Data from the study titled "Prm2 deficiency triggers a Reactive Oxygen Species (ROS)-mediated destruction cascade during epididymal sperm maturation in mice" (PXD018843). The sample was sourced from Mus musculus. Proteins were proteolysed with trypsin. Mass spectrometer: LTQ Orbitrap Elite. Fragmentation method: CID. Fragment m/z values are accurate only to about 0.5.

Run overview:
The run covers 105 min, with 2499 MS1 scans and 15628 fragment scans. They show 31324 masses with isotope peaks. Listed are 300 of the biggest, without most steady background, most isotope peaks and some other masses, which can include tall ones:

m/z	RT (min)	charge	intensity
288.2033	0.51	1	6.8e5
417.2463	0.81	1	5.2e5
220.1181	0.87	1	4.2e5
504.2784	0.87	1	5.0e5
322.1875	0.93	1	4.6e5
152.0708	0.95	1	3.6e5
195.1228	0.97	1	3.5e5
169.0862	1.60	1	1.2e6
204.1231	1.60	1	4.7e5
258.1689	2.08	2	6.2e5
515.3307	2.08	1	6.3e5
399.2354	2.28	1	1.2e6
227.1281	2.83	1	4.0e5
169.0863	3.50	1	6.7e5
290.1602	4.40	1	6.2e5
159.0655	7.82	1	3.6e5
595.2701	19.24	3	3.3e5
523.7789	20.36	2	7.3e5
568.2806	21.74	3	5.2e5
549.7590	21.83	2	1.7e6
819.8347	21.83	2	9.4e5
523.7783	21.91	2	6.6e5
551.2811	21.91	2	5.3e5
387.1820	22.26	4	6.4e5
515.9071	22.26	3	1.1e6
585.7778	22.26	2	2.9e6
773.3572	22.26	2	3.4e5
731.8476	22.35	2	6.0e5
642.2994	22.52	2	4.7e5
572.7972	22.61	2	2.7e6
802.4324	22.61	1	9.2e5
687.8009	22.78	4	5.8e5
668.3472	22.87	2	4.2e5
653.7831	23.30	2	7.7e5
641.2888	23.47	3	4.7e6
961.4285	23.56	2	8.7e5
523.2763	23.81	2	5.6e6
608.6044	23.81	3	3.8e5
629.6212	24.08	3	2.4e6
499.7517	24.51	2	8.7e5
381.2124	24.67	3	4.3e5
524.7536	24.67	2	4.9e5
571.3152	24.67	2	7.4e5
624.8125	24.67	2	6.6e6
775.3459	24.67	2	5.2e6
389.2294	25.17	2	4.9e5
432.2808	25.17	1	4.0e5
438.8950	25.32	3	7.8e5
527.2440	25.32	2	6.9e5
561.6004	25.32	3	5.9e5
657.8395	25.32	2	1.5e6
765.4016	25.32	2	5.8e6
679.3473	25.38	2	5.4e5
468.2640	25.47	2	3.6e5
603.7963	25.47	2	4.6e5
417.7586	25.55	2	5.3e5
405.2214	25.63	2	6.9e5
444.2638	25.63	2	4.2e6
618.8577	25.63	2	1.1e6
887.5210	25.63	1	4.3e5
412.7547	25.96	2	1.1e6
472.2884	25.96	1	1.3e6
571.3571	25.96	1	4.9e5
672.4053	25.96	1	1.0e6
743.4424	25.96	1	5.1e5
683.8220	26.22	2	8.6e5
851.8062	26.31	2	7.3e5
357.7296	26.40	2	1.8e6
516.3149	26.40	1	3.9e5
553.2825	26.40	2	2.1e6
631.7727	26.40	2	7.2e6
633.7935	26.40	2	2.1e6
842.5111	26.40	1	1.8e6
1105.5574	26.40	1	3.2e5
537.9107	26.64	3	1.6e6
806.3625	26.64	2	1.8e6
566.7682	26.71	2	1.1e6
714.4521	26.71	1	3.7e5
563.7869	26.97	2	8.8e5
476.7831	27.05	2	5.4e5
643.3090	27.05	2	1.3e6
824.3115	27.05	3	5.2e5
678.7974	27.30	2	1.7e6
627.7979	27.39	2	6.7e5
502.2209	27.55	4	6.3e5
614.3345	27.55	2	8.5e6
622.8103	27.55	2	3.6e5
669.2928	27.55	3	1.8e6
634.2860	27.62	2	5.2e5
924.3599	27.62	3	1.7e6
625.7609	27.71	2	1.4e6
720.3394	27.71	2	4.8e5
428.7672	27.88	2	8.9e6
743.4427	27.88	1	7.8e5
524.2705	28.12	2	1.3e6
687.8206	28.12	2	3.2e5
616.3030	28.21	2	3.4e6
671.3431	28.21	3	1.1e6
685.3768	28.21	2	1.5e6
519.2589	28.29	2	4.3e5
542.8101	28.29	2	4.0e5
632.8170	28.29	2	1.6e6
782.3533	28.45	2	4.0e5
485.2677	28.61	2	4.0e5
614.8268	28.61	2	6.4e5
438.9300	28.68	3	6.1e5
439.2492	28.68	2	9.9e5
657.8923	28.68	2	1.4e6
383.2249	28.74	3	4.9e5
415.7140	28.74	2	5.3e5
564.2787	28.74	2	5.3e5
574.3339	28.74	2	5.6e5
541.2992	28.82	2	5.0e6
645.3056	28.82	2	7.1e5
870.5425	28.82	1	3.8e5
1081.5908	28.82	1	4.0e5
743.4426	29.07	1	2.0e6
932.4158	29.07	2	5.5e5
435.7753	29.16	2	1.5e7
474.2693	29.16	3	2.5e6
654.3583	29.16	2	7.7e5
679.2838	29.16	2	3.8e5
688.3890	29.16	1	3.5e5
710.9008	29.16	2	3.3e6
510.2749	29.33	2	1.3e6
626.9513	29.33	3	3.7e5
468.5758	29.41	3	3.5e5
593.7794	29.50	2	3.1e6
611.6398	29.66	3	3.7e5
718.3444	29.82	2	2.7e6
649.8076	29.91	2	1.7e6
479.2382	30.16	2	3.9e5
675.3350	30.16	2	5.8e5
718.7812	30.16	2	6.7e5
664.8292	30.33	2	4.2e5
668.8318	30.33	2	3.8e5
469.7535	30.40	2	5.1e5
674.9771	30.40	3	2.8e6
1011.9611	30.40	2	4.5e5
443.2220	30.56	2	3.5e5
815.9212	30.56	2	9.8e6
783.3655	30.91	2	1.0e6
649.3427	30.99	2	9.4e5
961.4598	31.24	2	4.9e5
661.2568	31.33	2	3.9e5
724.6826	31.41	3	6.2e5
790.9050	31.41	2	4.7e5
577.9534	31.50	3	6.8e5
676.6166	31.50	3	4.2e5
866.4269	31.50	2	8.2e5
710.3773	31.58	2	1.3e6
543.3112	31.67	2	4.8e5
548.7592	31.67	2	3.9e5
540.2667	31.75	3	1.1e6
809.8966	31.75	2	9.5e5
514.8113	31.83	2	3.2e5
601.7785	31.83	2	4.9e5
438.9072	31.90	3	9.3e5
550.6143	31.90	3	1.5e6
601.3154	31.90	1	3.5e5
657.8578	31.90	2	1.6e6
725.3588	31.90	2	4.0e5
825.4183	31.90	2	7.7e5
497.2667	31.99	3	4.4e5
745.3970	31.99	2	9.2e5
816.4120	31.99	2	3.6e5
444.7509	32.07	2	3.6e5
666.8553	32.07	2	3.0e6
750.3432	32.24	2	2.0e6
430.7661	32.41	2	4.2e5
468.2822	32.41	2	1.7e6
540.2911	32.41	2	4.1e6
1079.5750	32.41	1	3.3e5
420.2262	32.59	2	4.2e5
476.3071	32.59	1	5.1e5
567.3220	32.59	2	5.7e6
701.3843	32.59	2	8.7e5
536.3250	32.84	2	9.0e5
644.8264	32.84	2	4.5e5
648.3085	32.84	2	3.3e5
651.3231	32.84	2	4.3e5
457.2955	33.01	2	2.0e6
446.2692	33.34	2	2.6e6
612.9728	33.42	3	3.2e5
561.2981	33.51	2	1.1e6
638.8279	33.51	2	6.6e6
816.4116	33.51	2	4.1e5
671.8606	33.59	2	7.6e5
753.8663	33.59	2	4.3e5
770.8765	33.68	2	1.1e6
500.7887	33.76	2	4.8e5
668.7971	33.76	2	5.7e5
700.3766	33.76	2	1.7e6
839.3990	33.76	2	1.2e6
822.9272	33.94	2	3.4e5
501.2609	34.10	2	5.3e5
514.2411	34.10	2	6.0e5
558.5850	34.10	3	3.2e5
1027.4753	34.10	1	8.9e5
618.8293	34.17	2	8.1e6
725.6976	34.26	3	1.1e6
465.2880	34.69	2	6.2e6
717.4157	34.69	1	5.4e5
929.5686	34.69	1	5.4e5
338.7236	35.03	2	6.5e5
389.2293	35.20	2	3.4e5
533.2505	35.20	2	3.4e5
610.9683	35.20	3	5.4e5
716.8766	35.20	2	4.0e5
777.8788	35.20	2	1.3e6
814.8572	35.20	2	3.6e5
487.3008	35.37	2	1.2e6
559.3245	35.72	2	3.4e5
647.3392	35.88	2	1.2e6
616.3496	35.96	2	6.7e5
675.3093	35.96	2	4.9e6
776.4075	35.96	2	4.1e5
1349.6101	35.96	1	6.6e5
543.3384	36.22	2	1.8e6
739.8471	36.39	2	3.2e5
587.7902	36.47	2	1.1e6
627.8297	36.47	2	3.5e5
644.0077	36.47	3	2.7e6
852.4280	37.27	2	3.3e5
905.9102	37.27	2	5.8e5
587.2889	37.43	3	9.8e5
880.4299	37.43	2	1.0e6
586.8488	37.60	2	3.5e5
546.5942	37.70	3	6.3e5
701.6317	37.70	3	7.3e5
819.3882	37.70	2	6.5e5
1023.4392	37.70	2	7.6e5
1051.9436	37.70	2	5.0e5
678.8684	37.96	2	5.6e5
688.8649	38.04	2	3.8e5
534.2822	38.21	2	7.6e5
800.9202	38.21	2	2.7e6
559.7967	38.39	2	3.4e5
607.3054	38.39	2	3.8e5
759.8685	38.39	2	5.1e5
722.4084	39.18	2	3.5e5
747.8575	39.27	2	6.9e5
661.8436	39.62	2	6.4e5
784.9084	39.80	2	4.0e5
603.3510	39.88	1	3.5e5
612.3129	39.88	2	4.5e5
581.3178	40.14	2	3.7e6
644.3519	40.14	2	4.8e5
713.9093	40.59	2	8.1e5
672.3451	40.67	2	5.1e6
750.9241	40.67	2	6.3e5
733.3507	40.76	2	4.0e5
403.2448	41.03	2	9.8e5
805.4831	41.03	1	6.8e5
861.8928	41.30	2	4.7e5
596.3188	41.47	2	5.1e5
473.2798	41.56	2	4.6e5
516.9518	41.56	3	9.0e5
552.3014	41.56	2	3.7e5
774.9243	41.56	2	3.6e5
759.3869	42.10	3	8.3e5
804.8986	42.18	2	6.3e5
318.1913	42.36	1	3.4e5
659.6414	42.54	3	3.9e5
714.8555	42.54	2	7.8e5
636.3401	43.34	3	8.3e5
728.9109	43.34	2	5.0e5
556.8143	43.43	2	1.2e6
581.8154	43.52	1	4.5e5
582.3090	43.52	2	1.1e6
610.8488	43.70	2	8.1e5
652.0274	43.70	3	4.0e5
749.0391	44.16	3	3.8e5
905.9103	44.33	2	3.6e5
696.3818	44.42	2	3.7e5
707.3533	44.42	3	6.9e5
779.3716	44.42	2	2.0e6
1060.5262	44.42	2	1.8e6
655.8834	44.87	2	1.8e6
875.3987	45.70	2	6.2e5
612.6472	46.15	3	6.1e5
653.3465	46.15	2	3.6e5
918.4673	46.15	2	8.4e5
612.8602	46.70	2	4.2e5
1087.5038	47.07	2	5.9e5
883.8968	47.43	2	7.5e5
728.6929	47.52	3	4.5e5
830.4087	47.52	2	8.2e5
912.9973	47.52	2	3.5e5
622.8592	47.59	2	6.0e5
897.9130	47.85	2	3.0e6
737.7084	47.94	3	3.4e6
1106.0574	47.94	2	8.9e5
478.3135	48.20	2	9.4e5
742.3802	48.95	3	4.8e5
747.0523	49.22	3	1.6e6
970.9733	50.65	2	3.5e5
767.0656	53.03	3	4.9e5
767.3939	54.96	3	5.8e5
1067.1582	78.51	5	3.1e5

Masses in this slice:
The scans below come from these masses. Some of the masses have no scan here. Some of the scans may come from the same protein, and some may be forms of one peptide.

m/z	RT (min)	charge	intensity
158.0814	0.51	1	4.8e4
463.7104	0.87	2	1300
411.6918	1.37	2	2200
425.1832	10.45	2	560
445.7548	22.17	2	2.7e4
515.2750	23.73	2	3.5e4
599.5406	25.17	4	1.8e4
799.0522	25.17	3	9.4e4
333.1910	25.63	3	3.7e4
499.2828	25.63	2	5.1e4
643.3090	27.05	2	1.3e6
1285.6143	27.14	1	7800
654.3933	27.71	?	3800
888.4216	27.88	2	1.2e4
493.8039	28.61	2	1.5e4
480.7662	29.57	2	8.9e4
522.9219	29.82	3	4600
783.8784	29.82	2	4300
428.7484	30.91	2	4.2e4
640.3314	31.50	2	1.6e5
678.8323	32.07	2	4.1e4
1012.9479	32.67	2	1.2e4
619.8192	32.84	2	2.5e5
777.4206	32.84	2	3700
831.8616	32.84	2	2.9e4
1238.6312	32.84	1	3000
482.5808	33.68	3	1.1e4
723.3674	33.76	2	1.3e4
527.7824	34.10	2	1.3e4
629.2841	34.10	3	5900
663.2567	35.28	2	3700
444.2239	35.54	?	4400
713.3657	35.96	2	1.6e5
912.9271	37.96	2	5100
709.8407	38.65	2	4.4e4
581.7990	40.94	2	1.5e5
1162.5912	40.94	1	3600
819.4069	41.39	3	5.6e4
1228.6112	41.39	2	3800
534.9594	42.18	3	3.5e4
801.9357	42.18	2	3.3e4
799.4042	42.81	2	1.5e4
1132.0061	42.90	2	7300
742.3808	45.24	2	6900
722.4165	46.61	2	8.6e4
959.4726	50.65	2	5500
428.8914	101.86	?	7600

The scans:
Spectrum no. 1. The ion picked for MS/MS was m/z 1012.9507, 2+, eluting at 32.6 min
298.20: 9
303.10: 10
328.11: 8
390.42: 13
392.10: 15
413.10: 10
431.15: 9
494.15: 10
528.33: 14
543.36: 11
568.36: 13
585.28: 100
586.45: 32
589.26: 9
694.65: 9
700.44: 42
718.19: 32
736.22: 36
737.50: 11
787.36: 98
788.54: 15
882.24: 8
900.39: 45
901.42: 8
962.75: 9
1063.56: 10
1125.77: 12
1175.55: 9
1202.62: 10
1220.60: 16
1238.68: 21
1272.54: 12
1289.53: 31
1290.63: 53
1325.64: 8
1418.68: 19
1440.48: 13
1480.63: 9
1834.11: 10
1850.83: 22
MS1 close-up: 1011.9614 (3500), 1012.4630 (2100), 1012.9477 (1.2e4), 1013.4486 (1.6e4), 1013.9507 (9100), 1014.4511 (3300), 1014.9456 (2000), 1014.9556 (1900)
Peaks accounted for: y2+ = 303.10, b4-NH3+ = 328.11, y3-H2O+ = 413.10, y3+ = 431.15, y4+ = 528.33, y5-NH3+ = 568.36, y5+ = 585.28, y5+ isotope = 586.45, b6-H2O+ = 589.26, y6+ = 700.44, b7-H2O+ = 718.19, b7+ = 736.22, y7+ = 787.36, y7+ isotope = 788.54, y8+ = 900.39, y8+ isotope = 901.42, y9+ = 1063.56, y10-NH3+ = 1175.55, b11-H2O+ = 1220.60, b11+ = 1238.68, y11-NH3+ = 1272.54, y11+ = 1289.53, b12+ = 1325.64, y12+ = 1418.68, b13+ = 1440.48, b17+ = 1850.83
Match: GTSVDM[+15.9949]EPEYISDGPQQR (almost certain)
From: Cytosolic 5'-nucleotidase 1B (Nt5c1b, Q91YE9)

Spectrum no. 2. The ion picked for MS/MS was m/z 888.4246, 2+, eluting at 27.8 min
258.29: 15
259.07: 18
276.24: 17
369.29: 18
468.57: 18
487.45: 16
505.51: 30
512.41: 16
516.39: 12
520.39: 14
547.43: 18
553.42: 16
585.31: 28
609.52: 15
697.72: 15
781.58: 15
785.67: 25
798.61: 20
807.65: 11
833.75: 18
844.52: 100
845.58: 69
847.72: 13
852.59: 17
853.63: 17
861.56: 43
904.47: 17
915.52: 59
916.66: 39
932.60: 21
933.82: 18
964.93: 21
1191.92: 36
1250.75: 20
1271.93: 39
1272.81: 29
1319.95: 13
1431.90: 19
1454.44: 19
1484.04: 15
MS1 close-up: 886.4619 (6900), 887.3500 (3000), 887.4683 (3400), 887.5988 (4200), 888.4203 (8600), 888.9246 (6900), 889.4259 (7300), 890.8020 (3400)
Peaks accounted for: y2-H2O+ = 258.29, y2+ = 276.24, y4-H2O+ = 487.45, y4+ = 505.51, b5+ = 585.31, y7+ = 844.52, y7+ isotope = 845.58, b7+ = 861.56, y8+ = 915.52, y8+ isotope = 916.66, b8+ = 932.60, y10+ = 1191.92, b11+ = 1271.93, b11+ isotope = 1272.81, y11+ = 1319.95, y12-NH3+ = 1431.90
Match: VVEEQEM[+15.9949]APEITQEK (highly likely)
From: Cilia and flagella associated protein 61 (Cfap61, A8Y5L4)

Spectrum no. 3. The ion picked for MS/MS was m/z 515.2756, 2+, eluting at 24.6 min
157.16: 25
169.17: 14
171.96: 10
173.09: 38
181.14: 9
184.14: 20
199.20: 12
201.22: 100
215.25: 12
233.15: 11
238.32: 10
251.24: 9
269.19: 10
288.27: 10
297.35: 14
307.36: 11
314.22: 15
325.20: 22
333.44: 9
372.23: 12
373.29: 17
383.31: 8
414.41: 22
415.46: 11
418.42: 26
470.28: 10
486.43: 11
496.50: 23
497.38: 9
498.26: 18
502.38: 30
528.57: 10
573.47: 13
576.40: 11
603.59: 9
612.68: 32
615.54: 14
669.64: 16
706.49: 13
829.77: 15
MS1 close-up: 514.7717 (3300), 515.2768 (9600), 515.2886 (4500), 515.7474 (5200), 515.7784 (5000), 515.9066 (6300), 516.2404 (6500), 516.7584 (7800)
Peaks accounted for: a2+ = 173.09, b2+ = 201.22, b3+ = 314.22, y3+ = 373.29, y4+ = 502.38, b5+ = 528.57, y5+ = 615.54, y7+ = 829.77
Match: AELTIEPEK (highly likely)
From: Leucine rich repeat containing 37A (Lrrc37a, B1AWG4)

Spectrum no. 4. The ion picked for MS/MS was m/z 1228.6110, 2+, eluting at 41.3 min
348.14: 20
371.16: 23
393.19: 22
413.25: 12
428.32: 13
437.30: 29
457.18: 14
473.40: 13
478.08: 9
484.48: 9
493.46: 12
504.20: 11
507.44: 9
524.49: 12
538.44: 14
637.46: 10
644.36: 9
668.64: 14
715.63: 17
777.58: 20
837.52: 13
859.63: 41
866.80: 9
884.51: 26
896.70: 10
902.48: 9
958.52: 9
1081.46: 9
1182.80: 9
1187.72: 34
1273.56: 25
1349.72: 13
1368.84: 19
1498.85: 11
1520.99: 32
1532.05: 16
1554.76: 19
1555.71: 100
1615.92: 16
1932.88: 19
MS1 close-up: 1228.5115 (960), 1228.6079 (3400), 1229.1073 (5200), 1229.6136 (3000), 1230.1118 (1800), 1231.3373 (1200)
Peaks accounted for: y3+ = 393.19, b4+ = 457.18, y4+ = 507.44, y5+ = 644.36, y7+ = 859.63, b8-H2O+ = 884.51, b8+ = 902.48, y8+ = 958.52, b13+ = 1498.85, y13+ = 1554.76, b17-NH3+ = 1932.88
Match: LITESQTEPQEEIVNTHNAFR (highly likely)
From: Cysteine-rich secretory protein 4 (Crisp4, E9PVG4)

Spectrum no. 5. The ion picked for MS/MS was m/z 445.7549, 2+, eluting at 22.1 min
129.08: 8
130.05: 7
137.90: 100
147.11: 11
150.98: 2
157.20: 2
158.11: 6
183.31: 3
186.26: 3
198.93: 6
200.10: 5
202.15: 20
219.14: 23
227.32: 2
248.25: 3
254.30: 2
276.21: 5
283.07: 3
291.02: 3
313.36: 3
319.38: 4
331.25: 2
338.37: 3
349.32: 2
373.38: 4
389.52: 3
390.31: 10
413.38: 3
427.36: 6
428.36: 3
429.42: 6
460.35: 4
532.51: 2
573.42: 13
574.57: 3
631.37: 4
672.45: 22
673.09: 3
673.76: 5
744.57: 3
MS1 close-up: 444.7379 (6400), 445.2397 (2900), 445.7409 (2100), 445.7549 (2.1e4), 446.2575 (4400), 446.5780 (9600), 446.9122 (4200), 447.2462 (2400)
Peaks accounted for: y1-H2O+ = 129.08, y1+ = 147.11, b2-NH3+ = 202.15, b2+ = 219.14, y3+ = 373.38, y5+ = 573.42, y5+ isotope = 574.57, b6+ = 631.37, y6+ = 672.45, b7+ = 744.57
Match: AM[+15.9949]VAEIIK (almost certain)
From: L-lactate dehydrogenase (Ldhal6b, Q8BVP2)

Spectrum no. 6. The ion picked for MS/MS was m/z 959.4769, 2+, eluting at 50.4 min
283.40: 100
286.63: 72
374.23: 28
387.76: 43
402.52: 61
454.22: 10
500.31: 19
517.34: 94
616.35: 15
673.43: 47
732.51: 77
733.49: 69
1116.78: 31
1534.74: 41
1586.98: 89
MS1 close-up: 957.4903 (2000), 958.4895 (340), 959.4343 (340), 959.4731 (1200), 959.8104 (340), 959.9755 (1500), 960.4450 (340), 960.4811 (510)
Peaks accounted for: b5+ = 500.31, y4+ = 517.34, y5+ = 616.35, y6+ = 673.43, b11+ = 1116.78
Match: ITGLDPAGPM[+15.9949]FEGVDINR (highly likely)
From: Endothelial lipase (Lipg, Q9WVG5)

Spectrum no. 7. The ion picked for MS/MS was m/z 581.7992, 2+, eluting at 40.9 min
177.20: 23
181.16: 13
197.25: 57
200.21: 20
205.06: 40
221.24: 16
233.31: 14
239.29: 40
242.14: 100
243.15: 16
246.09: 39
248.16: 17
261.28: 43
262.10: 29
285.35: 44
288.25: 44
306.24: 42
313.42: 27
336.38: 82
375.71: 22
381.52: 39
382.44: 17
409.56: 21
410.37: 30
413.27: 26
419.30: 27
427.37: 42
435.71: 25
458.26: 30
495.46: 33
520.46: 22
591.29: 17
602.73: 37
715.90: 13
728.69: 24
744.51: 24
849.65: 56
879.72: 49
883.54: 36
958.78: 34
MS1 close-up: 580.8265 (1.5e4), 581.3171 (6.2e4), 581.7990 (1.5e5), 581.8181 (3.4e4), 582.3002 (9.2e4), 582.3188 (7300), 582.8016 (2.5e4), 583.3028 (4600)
Peaks accounted for: a2+ = 177.20, b2+ = 205.06, y2-H2O+ = 221.24, y2+ = 239.29, b3-H2O+ = 288.25, b3+ = 306.24, y3+ = 336.38, b4+ = 419.30, b5+ = 520.46, b6+ = 591.29, b7+ = 728.69, y7+ = 744.51, y9+ = 958.78
Match: FGTITAHVPYG (almost certain)
From: Cytosolic 5'-nucleotidase 1B (Nt5c1b, Q91YE9)

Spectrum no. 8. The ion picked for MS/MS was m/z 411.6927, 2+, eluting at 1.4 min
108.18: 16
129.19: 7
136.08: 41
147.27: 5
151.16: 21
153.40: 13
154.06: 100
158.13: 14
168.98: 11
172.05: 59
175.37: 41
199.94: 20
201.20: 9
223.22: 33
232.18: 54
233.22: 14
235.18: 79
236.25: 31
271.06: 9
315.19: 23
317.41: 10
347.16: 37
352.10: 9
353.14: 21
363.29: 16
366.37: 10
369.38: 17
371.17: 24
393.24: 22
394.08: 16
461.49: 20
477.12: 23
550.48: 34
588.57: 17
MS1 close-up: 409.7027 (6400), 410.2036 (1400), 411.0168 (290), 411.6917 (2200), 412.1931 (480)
Peaks accounted for: y1-NH3+ = 158.13, y1+ = 175.37, y2+ = 232.18, b2+ = 235.18, y3+ = 347.16, b3+ = 363.29, y5+ = 588.57
Match: SM[+15.9949]QLDGR (almost certain)
From: Serine peptidase inhibitor, Kazal type 5 (Spink5, Q148R4)

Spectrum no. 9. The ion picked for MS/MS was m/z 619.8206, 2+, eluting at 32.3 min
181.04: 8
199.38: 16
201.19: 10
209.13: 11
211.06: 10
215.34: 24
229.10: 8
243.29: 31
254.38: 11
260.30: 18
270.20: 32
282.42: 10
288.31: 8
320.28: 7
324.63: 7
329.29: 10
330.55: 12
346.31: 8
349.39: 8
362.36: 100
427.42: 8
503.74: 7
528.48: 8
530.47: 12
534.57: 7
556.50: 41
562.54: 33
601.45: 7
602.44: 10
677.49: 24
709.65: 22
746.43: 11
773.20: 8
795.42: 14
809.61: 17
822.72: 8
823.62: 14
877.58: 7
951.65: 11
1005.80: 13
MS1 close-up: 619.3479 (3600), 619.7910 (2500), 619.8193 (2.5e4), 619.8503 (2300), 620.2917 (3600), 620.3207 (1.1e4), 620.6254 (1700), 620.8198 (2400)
Peaks accounted for: a3+ = 260.30, b3-H2O+ = 270.20, b3+ = 288.31, y6-H2O++ = 346.31, y3+ = 362.36, b5+ = 530.47, y5+ = 562.54, b6+ = 677.49, y6+ = 709.65, b7-H2O+ = 746.43, y7+ = 822.72, b8+ = 877.58, y8+ = 951.65
Match: SSLELM[+15.9949]SLSQK (almost certain)
From: Carboxylesterase 5A (Ces5a, Q6AW46)

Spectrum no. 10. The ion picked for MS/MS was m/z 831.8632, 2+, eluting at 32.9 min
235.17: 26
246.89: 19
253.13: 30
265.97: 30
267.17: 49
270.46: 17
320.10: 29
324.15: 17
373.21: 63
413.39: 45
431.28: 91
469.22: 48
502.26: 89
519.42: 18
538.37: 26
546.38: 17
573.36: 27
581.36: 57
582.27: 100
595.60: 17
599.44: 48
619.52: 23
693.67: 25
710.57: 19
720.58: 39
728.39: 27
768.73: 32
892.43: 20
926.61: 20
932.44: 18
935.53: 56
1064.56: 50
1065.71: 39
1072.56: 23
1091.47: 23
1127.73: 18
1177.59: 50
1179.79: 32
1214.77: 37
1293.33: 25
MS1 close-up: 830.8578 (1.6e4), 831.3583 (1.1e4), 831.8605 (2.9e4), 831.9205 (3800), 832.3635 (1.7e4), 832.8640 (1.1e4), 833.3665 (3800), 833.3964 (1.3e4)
Peaks accounted for: y2-NH3+ = 267.17, y3+ = 431.28, b6-NH3+ = 469.22, y4+ = 502.26, y5+ = 573.36, b7-H2O+ = 581.36, b7-NH3+ = 582.27, b7+ = 599.44, y6+ = 720.58, b8+ = 728.39, y8+ = 935.53, y9+ = 1064.56, y9+ isotope = 1065.71, b11-H2O+ = 1072.56, y10+ = 1177.59
Match: GGAGENLENTM[+15.9949]AAFQH (almost certain)
From: Lysophospholipase D GDPD1 (Gdpd1, Q9CRY7)

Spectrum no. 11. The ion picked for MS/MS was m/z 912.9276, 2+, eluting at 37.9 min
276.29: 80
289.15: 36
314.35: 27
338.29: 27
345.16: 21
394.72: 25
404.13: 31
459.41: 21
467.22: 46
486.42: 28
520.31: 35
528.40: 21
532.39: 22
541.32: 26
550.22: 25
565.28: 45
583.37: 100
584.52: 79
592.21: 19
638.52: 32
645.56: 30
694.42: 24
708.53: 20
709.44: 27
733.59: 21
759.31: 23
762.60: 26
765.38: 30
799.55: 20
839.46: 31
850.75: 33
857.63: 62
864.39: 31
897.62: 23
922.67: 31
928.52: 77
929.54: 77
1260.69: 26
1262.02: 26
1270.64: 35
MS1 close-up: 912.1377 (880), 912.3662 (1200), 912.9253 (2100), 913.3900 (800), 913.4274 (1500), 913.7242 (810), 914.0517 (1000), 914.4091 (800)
Peaks accounted for: y2+ = 289.15, b3+ = 314.35, a5+ = 528.40, y4+ = 565.28, y5+ = 694.42, y6+ = 857.63, b8+ = 897.62, y7+ = 928.52, b11+ = 1260.69
Match: IAEEINNIAYEM[+15.9949]ENR (highly likely)
From: Cilia- and flagella-associated protein 91 (Cfap91, Q8BRC6)

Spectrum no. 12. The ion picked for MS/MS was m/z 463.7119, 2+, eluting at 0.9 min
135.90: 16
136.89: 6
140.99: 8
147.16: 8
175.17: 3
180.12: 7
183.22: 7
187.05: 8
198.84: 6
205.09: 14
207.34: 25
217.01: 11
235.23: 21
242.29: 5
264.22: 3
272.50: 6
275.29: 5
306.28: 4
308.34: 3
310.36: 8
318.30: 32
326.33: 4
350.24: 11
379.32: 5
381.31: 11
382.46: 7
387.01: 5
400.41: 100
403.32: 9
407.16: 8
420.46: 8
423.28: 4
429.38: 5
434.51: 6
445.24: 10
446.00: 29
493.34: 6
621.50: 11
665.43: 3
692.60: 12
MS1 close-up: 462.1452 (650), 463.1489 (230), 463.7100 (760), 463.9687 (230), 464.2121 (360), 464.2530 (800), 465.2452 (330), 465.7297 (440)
Peaks accounted for: y1+ = 175.17, a2+ = 207.34, b2+ = 235.23, b3+ = 306.28, b4+ = 434.51, y4+ = 493.34, y5+ = 621.50, y6+ = 692.60
Match: AYAQGM[+15.9949]NR (highly likely)
From: a variant or close relative of Citrate synthase, mitochondrial (Cs, Q9CZU6)

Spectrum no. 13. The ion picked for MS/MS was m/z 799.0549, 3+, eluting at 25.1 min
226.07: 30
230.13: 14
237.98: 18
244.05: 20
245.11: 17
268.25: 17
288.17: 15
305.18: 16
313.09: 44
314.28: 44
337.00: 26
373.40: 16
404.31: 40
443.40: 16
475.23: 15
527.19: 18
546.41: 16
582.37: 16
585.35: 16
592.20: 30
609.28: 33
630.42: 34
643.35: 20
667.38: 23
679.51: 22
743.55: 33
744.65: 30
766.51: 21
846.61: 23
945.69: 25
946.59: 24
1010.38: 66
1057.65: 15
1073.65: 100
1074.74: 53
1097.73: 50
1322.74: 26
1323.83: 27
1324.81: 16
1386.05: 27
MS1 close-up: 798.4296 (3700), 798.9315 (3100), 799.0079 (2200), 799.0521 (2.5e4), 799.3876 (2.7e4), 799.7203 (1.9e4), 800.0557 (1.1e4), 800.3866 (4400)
Peaks accounted for: y3+ = 404.31, b4-NH3+ = 443.40, b6+ = 630.42, y6+ = 679.51, b7+ = 743.55, y7+ = 766.51, b9+ = 945.69, b10+ = 1073.65, b10+ isotope = 1074.74, y10+ = 1097.73, y12+ = 1322.74, y12+ isotope = 1323.83
Match: HGHQGLLTTQPQSPM[+15.9949]SSSTTQR (almost certain)
From: Sperm-associated antigen 8 (Spag8, Q3V0Q6)

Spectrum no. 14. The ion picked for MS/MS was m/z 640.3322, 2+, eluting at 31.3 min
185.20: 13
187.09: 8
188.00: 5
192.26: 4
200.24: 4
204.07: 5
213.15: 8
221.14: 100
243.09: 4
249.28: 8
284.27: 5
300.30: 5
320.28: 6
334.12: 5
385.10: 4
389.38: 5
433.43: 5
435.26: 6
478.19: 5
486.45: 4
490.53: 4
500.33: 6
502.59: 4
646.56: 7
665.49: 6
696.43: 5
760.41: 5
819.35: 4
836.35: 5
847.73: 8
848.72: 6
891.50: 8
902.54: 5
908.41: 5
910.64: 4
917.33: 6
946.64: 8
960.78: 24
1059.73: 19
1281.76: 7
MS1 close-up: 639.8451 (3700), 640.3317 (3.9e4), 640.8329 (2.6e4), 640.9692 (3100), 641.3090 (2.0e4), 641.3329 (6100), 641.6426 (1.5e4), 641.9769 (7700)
Peaks accounted for: b2+ = 185.20, y2+ = 221.14, y3+ = 320.28, y4+ = 433.43, y8++ = 435.26, b8+ = 847.73, b9+ = 960.78, b10+ = 1059.73
Match: IAPEEHAVLVSD (about even)
From: Actin-like protein 7A (Actl7a, Q9QY84), if the peptide is right

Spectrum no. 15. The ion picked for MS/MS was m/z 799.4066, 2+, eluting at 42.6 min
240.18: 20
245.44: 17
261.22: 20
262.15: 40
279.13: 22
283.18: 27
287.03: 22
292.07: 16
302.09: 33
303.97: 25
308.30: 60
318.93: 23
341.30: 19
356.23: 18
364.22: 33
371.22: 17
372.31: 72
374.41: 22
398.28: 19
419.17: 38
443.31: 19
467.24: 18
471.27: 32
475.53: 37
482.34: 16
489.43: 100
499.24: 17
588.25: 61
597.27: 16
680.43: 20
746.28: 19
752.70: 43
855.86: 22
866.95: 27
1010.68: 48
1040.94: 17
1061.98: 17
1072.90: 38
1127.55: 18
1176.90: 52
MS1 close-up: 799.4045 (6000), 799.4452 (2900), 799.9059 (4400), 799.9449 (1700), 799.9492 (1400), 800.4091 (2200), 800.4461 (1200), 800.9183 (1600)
Peaks accounted for: b3+ = 372.31, a4+ = 443.31, b4+ = 471.27, y4+ = 489.43, y5+ = 588.25, b6-H2O+ = 597.27, b10+ = 1010.68, y10+ = 1040.94, y11+ = 1127.55
Match: [-17.0265]-QM[+15.9949]LVSGQGPLVENAR (highly likely)
From: Haloacid dehalogenase-like hydrolase domain-containing 5 (Hdhd5, Q91WM2)

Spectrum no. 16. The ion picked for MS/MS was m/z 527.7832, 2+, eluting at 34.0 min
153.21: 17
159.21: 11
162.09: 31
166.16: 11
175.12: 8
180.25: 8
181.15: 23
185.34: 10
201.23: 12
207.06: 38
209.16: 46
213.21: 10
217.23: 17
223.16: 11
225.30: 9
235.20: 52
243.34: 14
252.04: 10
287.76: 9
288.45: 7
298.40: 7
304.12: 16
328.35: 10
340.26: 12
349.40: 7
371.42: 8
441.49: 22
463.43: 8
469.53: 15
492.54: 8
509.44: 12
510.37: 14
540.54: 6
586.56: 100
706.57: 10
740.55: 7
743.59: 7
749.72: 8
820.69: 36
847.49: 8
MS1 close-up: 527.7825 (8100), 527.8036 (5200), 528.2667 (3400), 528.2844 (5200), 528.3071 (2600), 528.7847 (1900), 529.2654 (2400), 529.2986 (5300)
Peaks accounted for: a2+ = 207.06, b2-H2O+ or y2-NH3+ = 217.23, b2+ = 235.20, a4+ = 441.49, b4+ = 469.53, y6+ = 586.56, y7+ = 749.72, y8+ = 820.69
Match: FSAYPALASK (highly likely)
From: Long-chain-fatty-acid--CoA ligase ACSBG2 (Acsbg2, Q2XU92)

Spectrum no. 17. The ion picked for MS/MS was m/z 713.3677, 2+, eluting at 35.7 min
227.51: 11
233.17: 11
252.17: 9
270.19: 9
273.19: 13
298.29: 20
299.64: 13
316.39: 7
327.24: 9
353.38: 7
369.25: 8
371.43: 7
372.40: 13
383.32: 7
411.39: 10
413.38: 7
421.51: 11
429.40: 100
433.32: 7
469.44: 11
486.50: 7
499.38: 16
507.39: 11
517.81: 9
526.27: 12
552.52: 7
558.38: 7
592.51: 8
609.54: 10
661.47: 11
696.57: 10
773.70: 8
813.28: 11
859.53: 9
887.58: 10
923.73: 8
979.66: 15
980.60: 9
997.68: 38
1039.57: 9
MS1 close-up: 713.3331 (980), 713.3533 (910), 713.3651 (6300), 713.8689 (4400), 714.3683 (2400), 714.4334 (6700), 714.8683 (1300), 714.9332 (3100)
Peaks accounted for: y3-H2O+ = 353.38, y3+ = 371.43, b4-H2O+ = 411.39, b4+ = 429.40, y8++ = 499.38, b5+ = 592.51, b6-H2O+ = 661.47, y8-H2O+ = 979.66, y8-H2O+ isotope = 980.60, y8+ = 997.68
Match: RGKSYSQTFHSK (highly likely)
From: Hspb11 protein (Ift25, Q8VDG4)

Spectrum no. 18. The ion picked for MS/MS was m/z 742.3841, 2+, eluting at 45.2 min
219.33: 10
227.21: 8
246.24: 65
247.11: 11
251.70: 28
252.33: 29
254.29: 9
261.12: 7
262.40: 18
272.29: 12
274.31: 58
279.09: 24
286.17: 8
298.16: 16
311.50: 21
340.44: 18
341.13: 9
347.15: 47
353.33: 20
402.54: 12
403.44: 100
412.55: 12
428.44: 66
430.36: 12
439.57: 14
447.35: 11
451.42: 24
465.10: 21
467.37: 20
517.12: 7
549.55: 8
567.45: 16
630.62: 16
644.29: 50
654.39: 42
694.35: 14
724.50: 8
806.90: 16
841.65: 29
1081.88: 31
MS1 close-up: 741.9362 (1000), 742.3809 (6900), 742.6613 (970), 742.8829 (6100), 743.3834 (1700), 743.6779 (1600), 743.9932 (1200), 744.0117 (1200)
Peaks accounted for: a2+ = 246.24, y2+ or b2+ = 274.31, b3+ = 403.44, y4+ = 428.44, y6+ = 644.29, b6-NH3+ = 724.50, y10+ = 1081.88
Match: SWEPLQVSEPGVR (more likely than not)
From: Sperm-associated antigen 8 (Spag8, Q3V0Q6), if the peptide is right

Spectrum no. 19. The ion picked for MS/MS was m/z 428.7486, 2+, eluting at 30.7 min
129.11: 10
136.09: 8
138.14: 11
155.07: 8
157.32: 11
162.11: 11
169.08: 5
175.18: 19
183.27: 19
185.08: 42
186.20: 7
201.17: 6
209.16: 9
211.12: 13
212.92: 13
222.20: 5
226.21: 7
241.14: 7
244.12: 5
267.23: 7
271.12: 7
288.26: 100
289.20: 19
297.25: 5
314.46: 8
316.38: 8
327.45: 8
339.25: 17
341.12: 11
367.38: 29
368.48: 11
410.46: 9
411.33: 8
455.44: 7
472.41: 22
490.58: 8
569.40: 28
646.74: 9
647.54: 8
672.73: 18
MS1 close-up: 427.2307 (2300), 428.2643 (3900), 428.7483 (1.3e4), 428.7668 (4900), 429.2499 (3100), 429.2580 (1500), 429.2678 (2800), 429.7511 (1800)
Peaks accounted for: y1-H2O+ = 157.32, y1+ = 175.18, a2+ = 183.27, b2+ = 211.12, y2-NH3+ = 271.12, y2+ = 288.26, b4+ = 367.38, y4-H2O+ = 472.41, b6+ = 569.40
Match: LPGVSDIR (highly likely)
From: Sperm-associated antigen 8 (Spag8, Q3V0Q6)

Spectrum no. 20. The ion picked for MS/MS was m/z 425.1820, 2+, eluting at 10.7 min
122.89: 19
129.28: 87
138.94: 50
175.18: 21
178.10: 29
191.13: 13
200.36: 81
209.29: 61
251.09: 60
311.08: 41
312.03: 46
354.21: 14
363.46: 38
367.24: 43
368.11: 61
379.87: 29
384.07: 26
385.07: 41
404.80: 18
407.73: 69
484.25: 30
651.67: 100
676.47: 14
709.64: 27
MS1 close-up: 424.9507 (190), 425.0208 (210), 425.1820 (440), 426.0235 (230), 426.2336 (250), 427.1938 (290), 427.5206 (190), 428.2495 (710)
Peaks accounted for: no ion series assigned
Match: unassigned

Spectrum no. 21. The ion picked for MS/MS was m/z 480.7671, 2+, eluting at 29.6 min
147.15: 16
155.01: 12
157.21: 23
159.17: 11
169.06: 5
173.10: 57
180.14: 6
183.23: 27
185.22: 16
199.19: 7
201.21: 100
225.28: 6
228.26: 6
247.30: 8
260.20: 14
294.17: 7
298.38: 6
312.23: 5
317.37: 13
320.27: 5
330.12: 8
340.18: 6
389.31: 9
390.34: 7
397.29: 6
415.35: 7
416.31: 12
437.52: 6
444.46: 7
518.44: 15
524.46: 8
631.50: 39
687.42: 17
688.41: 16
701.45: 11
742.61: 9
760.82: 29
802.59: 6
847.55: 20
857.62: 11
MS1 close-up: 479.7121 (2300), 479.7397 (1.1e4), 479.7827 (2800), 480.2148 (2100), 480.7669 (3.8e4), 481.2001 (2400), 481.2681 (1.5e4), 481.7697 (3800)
Peaks accounted for: y1+ = 147.15, a2+ = 173.10, b2-H2O+ = 183.23, b2+ = 201.21, y2+ = 260.20, b3-H2O+ = 312.23, b3+ = 330.12, y3+ = 389.31, y4+ = 518.44, y5+ = 631.50, b6+ = 701.45, y7+ = 847.55
Match: LSELEEIK (almost certain)
From: Equatorin (Eqtn, Q9D9V2)

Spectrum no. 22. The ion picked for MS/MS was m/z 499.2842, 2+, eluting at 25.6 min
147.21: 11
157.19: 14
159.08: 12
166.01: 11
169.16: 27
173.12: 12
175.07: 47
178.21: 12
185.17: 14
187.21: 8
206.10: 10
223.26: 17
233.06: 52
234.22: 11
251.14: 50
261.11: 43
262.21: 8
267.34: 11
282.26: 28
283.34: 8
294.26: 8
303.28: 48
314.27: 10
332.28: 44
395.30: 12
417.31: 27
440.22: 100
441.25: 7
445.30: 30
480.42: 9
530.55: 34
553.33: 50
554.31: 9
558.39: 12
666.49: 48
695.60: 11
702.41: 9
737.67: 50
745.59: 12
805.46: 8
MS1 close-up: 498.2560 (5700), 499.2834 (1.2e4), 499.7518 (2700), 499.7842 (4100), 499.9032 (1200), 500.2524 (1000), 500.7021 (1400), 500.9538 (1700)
Peaks accounted for: y1-H2O+ = 157.19, y1+ = 175.07, a2+ = 233.06, b2+ = 261.11, y2+ = 303.28, b3-H2O+ = 314.27, b3+ = 332.28, y3+ = 440.22, y3+ isotope = 441.25, b4+ = 445.30, y4+ = 553.33, y4+ isotope = 554.31, b5+ = 558.39, y5+ = 666.49, b6+ = 695.60, y6+ = 737.67, b7-H2O+ = 805.46
Match: YPALLHQR (almost certain)
From: Lysophospholipase D GDPD1 (Gdpd1, Q9CRY7)

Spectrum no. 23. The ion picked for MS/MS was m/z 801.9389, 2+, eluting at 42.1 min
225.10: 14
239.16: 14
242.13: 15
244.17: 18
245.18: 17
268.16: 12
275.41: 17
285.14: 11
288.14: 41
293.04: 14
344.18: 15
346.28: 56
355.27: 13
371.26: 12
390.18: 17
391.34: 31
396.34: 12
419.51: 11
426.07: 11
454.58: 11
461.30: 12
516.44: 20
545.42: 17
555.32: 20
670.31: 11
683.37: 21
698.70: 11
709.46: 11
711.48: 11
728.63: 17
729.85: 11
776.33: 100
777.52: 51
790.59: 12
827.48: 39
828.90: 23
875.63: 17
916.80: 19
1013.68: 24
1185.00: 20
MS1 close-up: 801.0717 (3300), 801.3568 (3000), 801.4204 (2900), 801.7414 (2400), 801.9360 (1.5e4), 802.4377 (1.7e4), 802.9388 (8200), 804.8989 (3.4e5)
Relative to scan 7, this peptide measures about 440.28 Da heavier. The peaks in common include that scan's b4+. Moved by the same mass: scan 7's y3+ to 776.33 (y7+ here), y7+ to 1185.00 (y11+ here).
Peaks accounted for: y2+ = 275.41, b3-H2O+ = 288.14, y3+ = 346.28, a4+ = 391.34, b4+ = 419.51, y5+ = 516.44, b7+ or y14++ = 728.63, y7+ = 776.33, y7+ isotope = 777.52, b8+ = 827.48, y8+ = 875.63, y11+ = 1185.00
Match: FGTITAHVPYGIAQK (highly likely)
From: Cytosolic 5'-nucleotidase 1B (Nt5c1b, Q91YE9)

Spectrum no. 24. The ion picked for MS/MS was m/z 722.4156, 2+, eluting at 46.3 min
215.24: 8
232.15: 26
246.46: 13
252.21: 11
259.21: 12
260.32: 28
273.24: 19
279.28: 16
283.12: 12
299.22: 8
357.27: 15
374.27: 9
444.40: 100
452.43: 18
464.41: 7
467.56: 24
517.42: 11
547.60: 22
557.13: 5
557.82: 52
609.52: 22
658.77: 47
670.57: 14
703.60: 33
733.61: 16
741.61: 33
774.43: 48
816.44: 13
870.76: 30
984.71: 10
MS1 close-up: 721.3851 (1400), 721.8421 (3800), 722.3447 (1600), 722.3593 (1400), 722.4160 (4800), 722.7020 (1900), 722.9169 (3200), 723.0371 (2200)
Peaks accounted for: y2+ = 260.32, y4+ = 444.40, y11++ = 557.13, y6+ = 670.57, b7+ = 703.60, y7+ = 741.61, b8+ = 774.43, y10+ = 984.71
Match: AIM[+15.9949]QSGVAIIPSLK (almost certain)
From: Carboxylesterase 5A (Ces5a, Q6AW46)

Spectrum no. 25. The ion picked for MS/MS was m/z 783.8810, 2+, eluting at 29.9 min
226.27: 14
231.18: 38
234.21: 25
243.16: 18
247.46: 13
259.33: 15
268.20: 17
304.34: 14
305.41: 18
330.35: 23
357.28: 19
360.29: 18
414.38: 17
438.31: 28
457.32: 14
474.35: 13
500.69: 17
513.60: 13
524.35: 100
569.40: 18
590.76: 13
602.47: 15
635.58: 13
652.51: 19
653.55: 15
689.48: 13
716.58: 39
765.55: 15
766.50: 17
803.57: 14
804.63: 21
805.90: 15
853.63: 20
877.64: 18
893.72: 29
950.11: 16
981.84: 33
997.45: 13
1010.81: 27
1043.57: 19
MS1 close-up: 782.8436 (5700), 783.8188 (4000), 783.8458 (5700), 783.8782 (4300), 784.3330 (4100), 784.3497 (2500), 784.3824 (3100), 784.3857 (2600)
Peaks accounted for: b2+ = 231.18, b3+ = 360.29, y5+ = 602.47, y6+ = 716.58, y7+ = 853.63, y8+ = 981.84
Match: DDEILQHNNELAR (almost certain)
From: Coiled-coil domain-containing protein 42 (Ccdc42, Q5SV66)

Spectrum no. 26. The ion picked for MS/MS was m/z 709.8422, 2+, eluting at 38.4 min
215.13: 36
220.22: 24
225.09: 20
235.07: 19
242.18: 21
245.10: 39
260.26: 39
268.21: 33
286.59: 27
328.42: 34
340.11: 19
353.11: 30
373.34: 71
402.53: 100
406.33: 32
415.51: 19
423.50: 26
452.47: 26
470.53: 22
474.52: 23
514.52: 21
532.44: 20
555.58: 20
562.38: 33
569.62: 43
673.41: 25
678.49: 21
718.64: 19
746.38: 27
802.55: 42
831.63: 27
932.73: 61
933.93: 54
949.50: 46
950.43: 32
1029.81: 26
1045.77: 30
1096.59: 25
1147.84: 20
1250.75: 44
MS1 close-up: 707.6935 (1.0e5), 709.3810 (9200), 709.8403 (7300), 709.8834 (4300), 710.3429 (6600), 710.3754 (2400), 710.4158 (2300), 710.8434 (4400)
Peaks accounted for: y3+ = 402.53, b5-H2O+ = 452.47, b5+ = 470.53, y6+ = 673.41, b7+ = 746.38, y7+ = 802.55, y8+ = 949.50, y8+ isotope = 950.43, y9+ = 1096.59, y11+ = 1250.75
Match: PAGPM[+15.9949]FEGVDINR (almost certain)
From: Endothelial lipase (Lipg, Q9WVG5)

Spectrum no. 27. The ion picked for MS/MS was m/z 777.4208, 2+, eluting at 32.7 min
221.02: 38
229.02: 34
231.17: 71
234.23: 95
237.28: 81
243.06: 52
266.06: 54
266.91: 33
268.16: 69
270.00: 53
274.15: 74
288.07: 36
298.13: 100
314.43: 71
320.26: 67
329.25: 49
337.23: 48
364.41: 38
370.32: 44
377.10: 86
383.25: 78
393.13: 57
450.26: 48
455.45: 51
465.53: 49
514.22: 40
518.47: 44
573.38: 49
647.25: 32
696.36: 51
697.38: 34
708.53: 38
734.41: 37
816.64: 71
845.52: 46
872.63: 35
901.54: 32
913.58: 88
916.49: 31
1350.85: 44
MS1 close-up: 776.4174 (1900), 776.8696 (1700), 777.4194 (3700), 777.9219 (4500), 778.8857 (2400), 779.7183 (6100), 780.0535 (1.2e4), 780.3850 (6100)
Peaks accounted for: no ion series assigned
Match: no peptide assigned

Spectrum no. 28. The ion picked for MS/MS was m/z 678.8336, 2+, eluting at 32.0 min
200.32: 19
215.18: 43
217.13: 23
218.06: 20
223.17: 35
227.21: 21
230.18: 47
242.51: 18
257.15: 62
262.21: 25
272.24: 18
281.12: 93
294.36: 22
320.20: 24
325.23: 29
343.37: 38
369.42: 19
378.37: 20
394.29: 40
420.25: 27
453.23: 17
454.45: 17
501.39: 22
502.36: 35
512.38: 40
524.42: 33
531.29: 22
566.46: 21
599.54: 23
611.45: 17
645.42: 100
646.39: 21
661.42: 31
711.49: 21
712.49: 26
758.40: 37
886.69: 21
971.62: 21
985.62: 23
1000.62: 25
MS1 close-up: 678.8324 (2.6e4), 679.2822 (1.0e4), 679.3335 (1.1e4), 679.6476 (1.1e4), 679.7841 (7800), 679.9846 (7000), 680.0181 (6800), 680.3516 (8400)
Peaks accounted for: b2+ = 215.18, y2+ = 281.12, b3-H2O+ = 325.23, b3+ = 343.37, y3+ = 394.29, b4-H2O+ = 453.23, y4+ = 531.29, y5+ = 645.42, y5+ isotope = 646.39, b6+ = 712.49, y6+ = 758.40
Match: TLQQQINHIM[+15.9949]D (almost certain)
From: Phosphatidate cytidylyltransferase, mitochondrial (Tamm41, Q3TUH1)

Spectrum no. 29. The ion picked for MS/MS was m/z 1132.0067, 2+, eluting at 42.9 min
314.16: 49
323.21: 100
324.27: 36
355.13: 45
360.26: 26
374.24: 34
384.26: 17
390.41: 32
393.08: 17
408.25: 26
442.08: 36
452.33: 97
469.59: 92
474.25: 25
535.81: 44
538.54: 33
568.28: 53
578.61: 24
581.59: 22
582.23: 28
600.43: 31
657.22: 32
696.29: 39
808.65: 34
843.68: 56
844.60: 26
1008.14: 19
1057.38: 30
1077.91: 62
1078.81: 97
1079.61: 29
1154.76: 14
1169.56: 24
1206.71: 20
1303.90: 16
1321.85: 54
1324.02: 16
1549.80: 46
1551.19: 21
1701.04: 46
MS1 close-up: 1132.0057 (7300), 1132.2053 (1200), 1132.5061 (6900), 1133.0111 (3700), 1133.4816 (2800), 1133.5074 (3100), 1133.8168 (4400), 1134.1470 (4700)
Peaks accounted for: b3-H2O+ = 323.21, b4-H2O+ = 452.33, y4+ = 469.59, b5-H2O+ = 581.59, b5-NH3+ = 582.23, b6-H2O+ = 696.29, y7+ = 843.68, y7+ isotope = 844.60, b9+ = 1057.38, y9+ = 1077.91, b10-NH3+ = 1169.56, y10+ = 1206.71, y11-H2O+ = 1303.90, y11+ = 1321.85, y13+ = 1549.80
Match: [-17.0265]-QQTEEDEVDEAYWTSPKPK (highly likely)
From: a variant or close relative of Cytosolic 5'-nucleotidase 1B (Nt5c1b, Q91YE9)

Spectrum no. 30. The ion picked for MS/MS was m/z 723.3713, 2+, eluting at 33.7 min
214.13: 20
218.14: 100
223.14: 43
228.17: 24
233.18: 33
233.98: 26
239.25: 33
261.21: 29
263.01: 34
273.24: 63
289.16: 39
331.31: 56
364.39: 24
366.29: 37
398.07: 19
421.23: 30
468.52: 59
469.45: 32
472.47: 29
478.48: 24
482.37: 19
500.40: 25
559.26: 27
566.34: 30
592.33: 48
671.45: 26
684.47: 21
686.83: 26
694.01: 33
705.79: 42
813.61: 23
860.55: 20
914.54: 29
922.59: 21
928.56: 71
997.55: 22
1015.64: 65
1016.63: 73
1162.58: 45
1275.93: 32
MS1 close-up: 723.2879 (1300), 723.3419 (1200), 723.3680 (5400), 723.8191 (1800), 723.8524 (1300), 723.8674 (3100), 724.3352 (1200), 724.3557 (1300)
Peaks accounted for: y2+ = 218.14, y3+ = 331.31, y4+ = 468.52, b5-H2O+ = 500.40, y6+ = 684.47, y7+ = 813.61, y8+ = 928.56, y9-H2O+ = 997.55, y9+ = 1015.64, y10+ = 1162.58, y11+ = 1275.93
Match: AVLFSDESEHIAK (almost certain)
From: Cytosolic 5'-nucleotidase 1B (Nt5c1b, Q91YE9)

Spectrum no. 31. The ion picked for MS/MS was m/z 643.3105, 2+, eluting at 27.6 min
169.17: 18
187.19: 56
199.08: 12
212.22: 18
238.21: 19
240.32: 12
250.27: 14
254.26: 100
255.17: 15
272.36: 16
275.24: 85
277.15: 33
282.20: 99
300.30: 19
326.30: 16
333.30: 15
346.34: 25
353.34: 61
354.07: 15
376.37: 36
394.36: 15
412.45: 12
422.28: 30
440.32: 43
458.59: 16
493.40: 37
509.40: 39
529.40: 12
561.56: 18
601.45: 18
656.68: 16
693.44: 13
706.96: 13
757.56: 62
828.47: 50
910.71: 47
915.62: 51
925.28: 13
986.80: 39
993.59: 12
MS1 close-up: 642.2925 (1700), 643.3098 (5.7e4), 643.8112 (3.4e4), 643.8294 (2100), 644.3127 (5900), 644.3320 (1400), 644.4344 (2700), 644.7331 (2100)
Peaks accounted for: b2-H2O+ = 169.17, b2+ = 187.19, a3+ = 272.36, y3+ = 275.24, b3-H2O+ = 282.20, b3+ = 300.30, y4+ = 346.34, b4-H2O+ = 353.34, b5-H2O+ = 440.32, y5+ = 509.40, b6+ = 529.40, y7+ = 757.56, y8+ = 828.47, y9+ = 915.62, b10-H2O+ = 993.59
Match: EGIASATM[+15.9949]YAGAK (almost certain)
From: Cytosolic 5'-nucleotidase 1B (Nt5c1b, Q91YE9)

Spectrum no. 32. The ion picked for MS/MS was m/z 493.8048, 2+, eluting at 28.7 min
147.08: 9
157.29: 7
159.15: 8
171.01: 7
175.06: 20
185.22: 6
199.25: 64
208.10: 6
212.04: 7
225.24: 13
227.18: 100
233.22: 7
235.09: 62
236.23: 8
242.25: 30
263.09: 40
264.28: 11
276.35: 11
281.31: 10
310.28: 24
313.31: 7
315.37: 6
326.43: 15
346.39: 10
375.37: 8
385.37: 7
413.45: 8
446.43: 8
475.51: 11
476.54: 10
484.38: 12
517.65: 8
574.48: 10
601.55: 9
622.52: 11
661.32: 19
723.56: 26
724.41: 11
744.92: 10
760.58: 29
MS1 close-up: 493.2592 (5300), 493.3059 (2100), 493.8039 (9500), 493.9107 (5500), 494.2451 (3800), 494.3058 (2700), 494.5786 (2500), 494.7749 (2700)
Peaks accounted for: y1-H2O+ = 157.29, y1+ = 175.06, a2+ = 199.25, b2+ = 227.18, y2+ = 276.35, b3+ = 326.43, y3+ = 375.37, a4+ = 385.37, b4+ = 413.45, y4+ = 446.43, y5+ = 517.65, y6+ = 574.48, y7+ = 661.32, y8+ = 760.58
Match: LLVSGAAVTR (almost certain)
From: WD repeat-containing protein 38 (Wdr38, Q9D994)

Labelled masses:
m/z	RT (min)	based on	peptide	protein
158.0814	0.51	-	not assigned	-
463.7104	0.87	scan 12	AYAQGM[+15.9949]NR	a variant or close relative of Cs
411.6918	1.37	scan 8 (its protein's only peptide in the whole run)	SM[+15.9949]QLDGR	Spink5 (rests on one peptide)
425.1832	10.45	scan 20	not assigned	-
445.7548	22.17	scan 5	AM[+15.9949]VAEIIK	Ldhal6b
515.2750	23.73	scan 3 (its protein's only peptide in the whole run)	AELTIEPEK	Lrrc37a (rests on one peptide)
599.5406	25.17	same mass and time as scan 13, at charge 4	HGHQGLLTTQPQSPM[+15.9949]SSSTTQR	Spag8
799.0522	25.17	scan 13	HGHQGLLTTQPQSPM[+15.9949]SSSTTQR	Spag8
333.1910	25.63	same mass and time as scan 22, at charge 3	YPALLHQR	Gdpd1
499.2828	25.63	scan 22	YPALLHQR	Gdpd1
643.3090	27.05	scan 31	EGIASATM[+15.9949]YAGAK	Nt5c1b
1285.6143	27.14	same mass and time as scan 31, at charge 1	EGIASATM[+15.9949]YAGAK	Nt5c1b
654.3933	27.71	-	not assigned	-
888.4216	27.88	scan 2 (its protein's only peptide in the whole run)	VVEEQEM[+15.9949]APEITQEK	Cfap61 (rests on one peptide)
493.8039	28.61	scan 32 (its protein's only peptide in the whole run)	LLVSGAAVTR	Wdr38 (rests on one peptide)
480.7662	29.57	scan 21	LSELEEIK	Eqtn
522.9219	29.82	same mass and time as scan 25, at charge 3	DDEILQHNNELAR	Ccdc42
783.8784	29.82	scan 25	DDEILQHNNELAR	Ccdc42
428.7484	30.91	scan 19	LPGVSDIR	Spag8
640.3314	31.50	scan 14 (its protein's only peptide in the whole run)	IAPEEHAVLVSD (only a guess)	Actl7a, if the peptide is right (rests on one peptide)
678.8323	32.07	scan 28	TLQQQINHIM[+15.9949]D	Tamm41
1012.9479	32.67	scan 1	GTSVDM[+15.9949]EPEYISDGPQQR	Nt5c1b
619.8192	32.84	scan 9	SSLELM[+15.9949]SLSQK	Ces5a
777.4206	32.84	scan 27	not assigned	-
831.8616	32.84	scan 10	GGAGENLENTM[+15.9949]AAFQH	Gdpd1
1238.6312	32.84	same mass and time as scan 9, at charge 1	SSLELM[+15.9949]SLSQK	Ces5a
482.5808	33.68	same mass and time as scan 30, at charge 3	AVLFSDESEHIAK	Nt5c1b
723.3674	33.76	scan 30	AVLFSDESEHIAK	Nt5c1b
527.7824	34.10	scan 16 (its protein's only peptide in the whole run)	FSAYPALASK	Acsbg2 (rests on one peptide)
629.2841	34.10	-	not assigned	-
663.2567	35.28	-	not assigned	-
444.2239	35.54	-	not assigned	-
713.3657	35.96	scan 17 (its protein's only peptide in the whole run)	RGKSYSQTFHSK	Ift25 (rests on one peptide)
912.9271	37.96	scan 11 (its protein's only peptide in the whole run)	IAEEINNIAYEM[+15.9949]ENR	Cfap91 (rests on one peptide)
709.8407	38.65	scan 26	PAGPM[+15.9949]FEGVDINR	Lipg
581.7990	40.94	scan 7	FGTITAHVPYG	Nt5c1b
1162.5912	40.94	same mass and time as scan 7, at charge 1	FGTITAHVPYG	Nt5c1b
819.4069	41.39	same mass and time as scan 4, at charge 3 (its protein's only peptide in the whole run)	LITESQTEPQEEIVNTHNAFR	Crisp4 (rests on one peptide)
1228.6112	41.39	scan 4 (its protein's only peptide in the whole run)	LITESQTEPQEEIVNTHNAFR	Crisp4 (rests on one peptide)
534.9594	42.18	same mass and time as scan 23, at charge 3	FGTITAHVPYGIAQK	Nt5c1b
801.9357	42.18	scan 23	FGTITAHVPYGIAQK	Nt5c1b
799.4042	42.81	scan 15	[-17.0265]-QM[+15.9949]LVSGQGPLVENAR	Hdhd5
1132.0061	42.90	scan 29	[-17.0265]-QQTEEDEVDEAYWTSPKPK	a variant or close relative of Nt5c1b
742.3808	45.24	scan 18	SWEPLQVSEPGVR (uncertain)	Spag8, if the peptide is right
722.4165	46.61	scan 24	AIM[+15.9949]QSGVAIIPSLK	Ces5a
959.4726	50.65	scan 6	ITGLDPAGPM[+15.9949]FEGVDINR	Lipg
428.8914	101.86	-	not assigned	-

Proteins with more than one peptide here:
- Scans 1, 7, 23, 29, 30 and 31: 6 peptides of Cytosolic 5'-nucleotidase 1B (Nt5c1b, Q91YE9) or of its close relatives.
- Scans 6 and 26: 2 peptides of Endothelial lipase (Lipg, Q9WVG5). These scans cover residues 189-206 of its 500 residues.
- Scans 9 and 24: 2 peptides of Carboxylesterase 5A (Ces5a, Q6AW46). These scans cover residues 248-261 and 296-306 of its 575 residues.
- Scans 10 and 22: 2 peptides of Lysophospholipase D GDPD1 (Gdpd1, Q9CRY7). These scans cover residues 26-33 and 47-62 of its 314 residues.
- Scans 13 and 19: 2 peptides of Sperm-associated antigen 8 (Spag8, Q3V0Q6). These scans cover residues 296-317 and 405-412 of its 470 residues. Scan 18 may belong here too.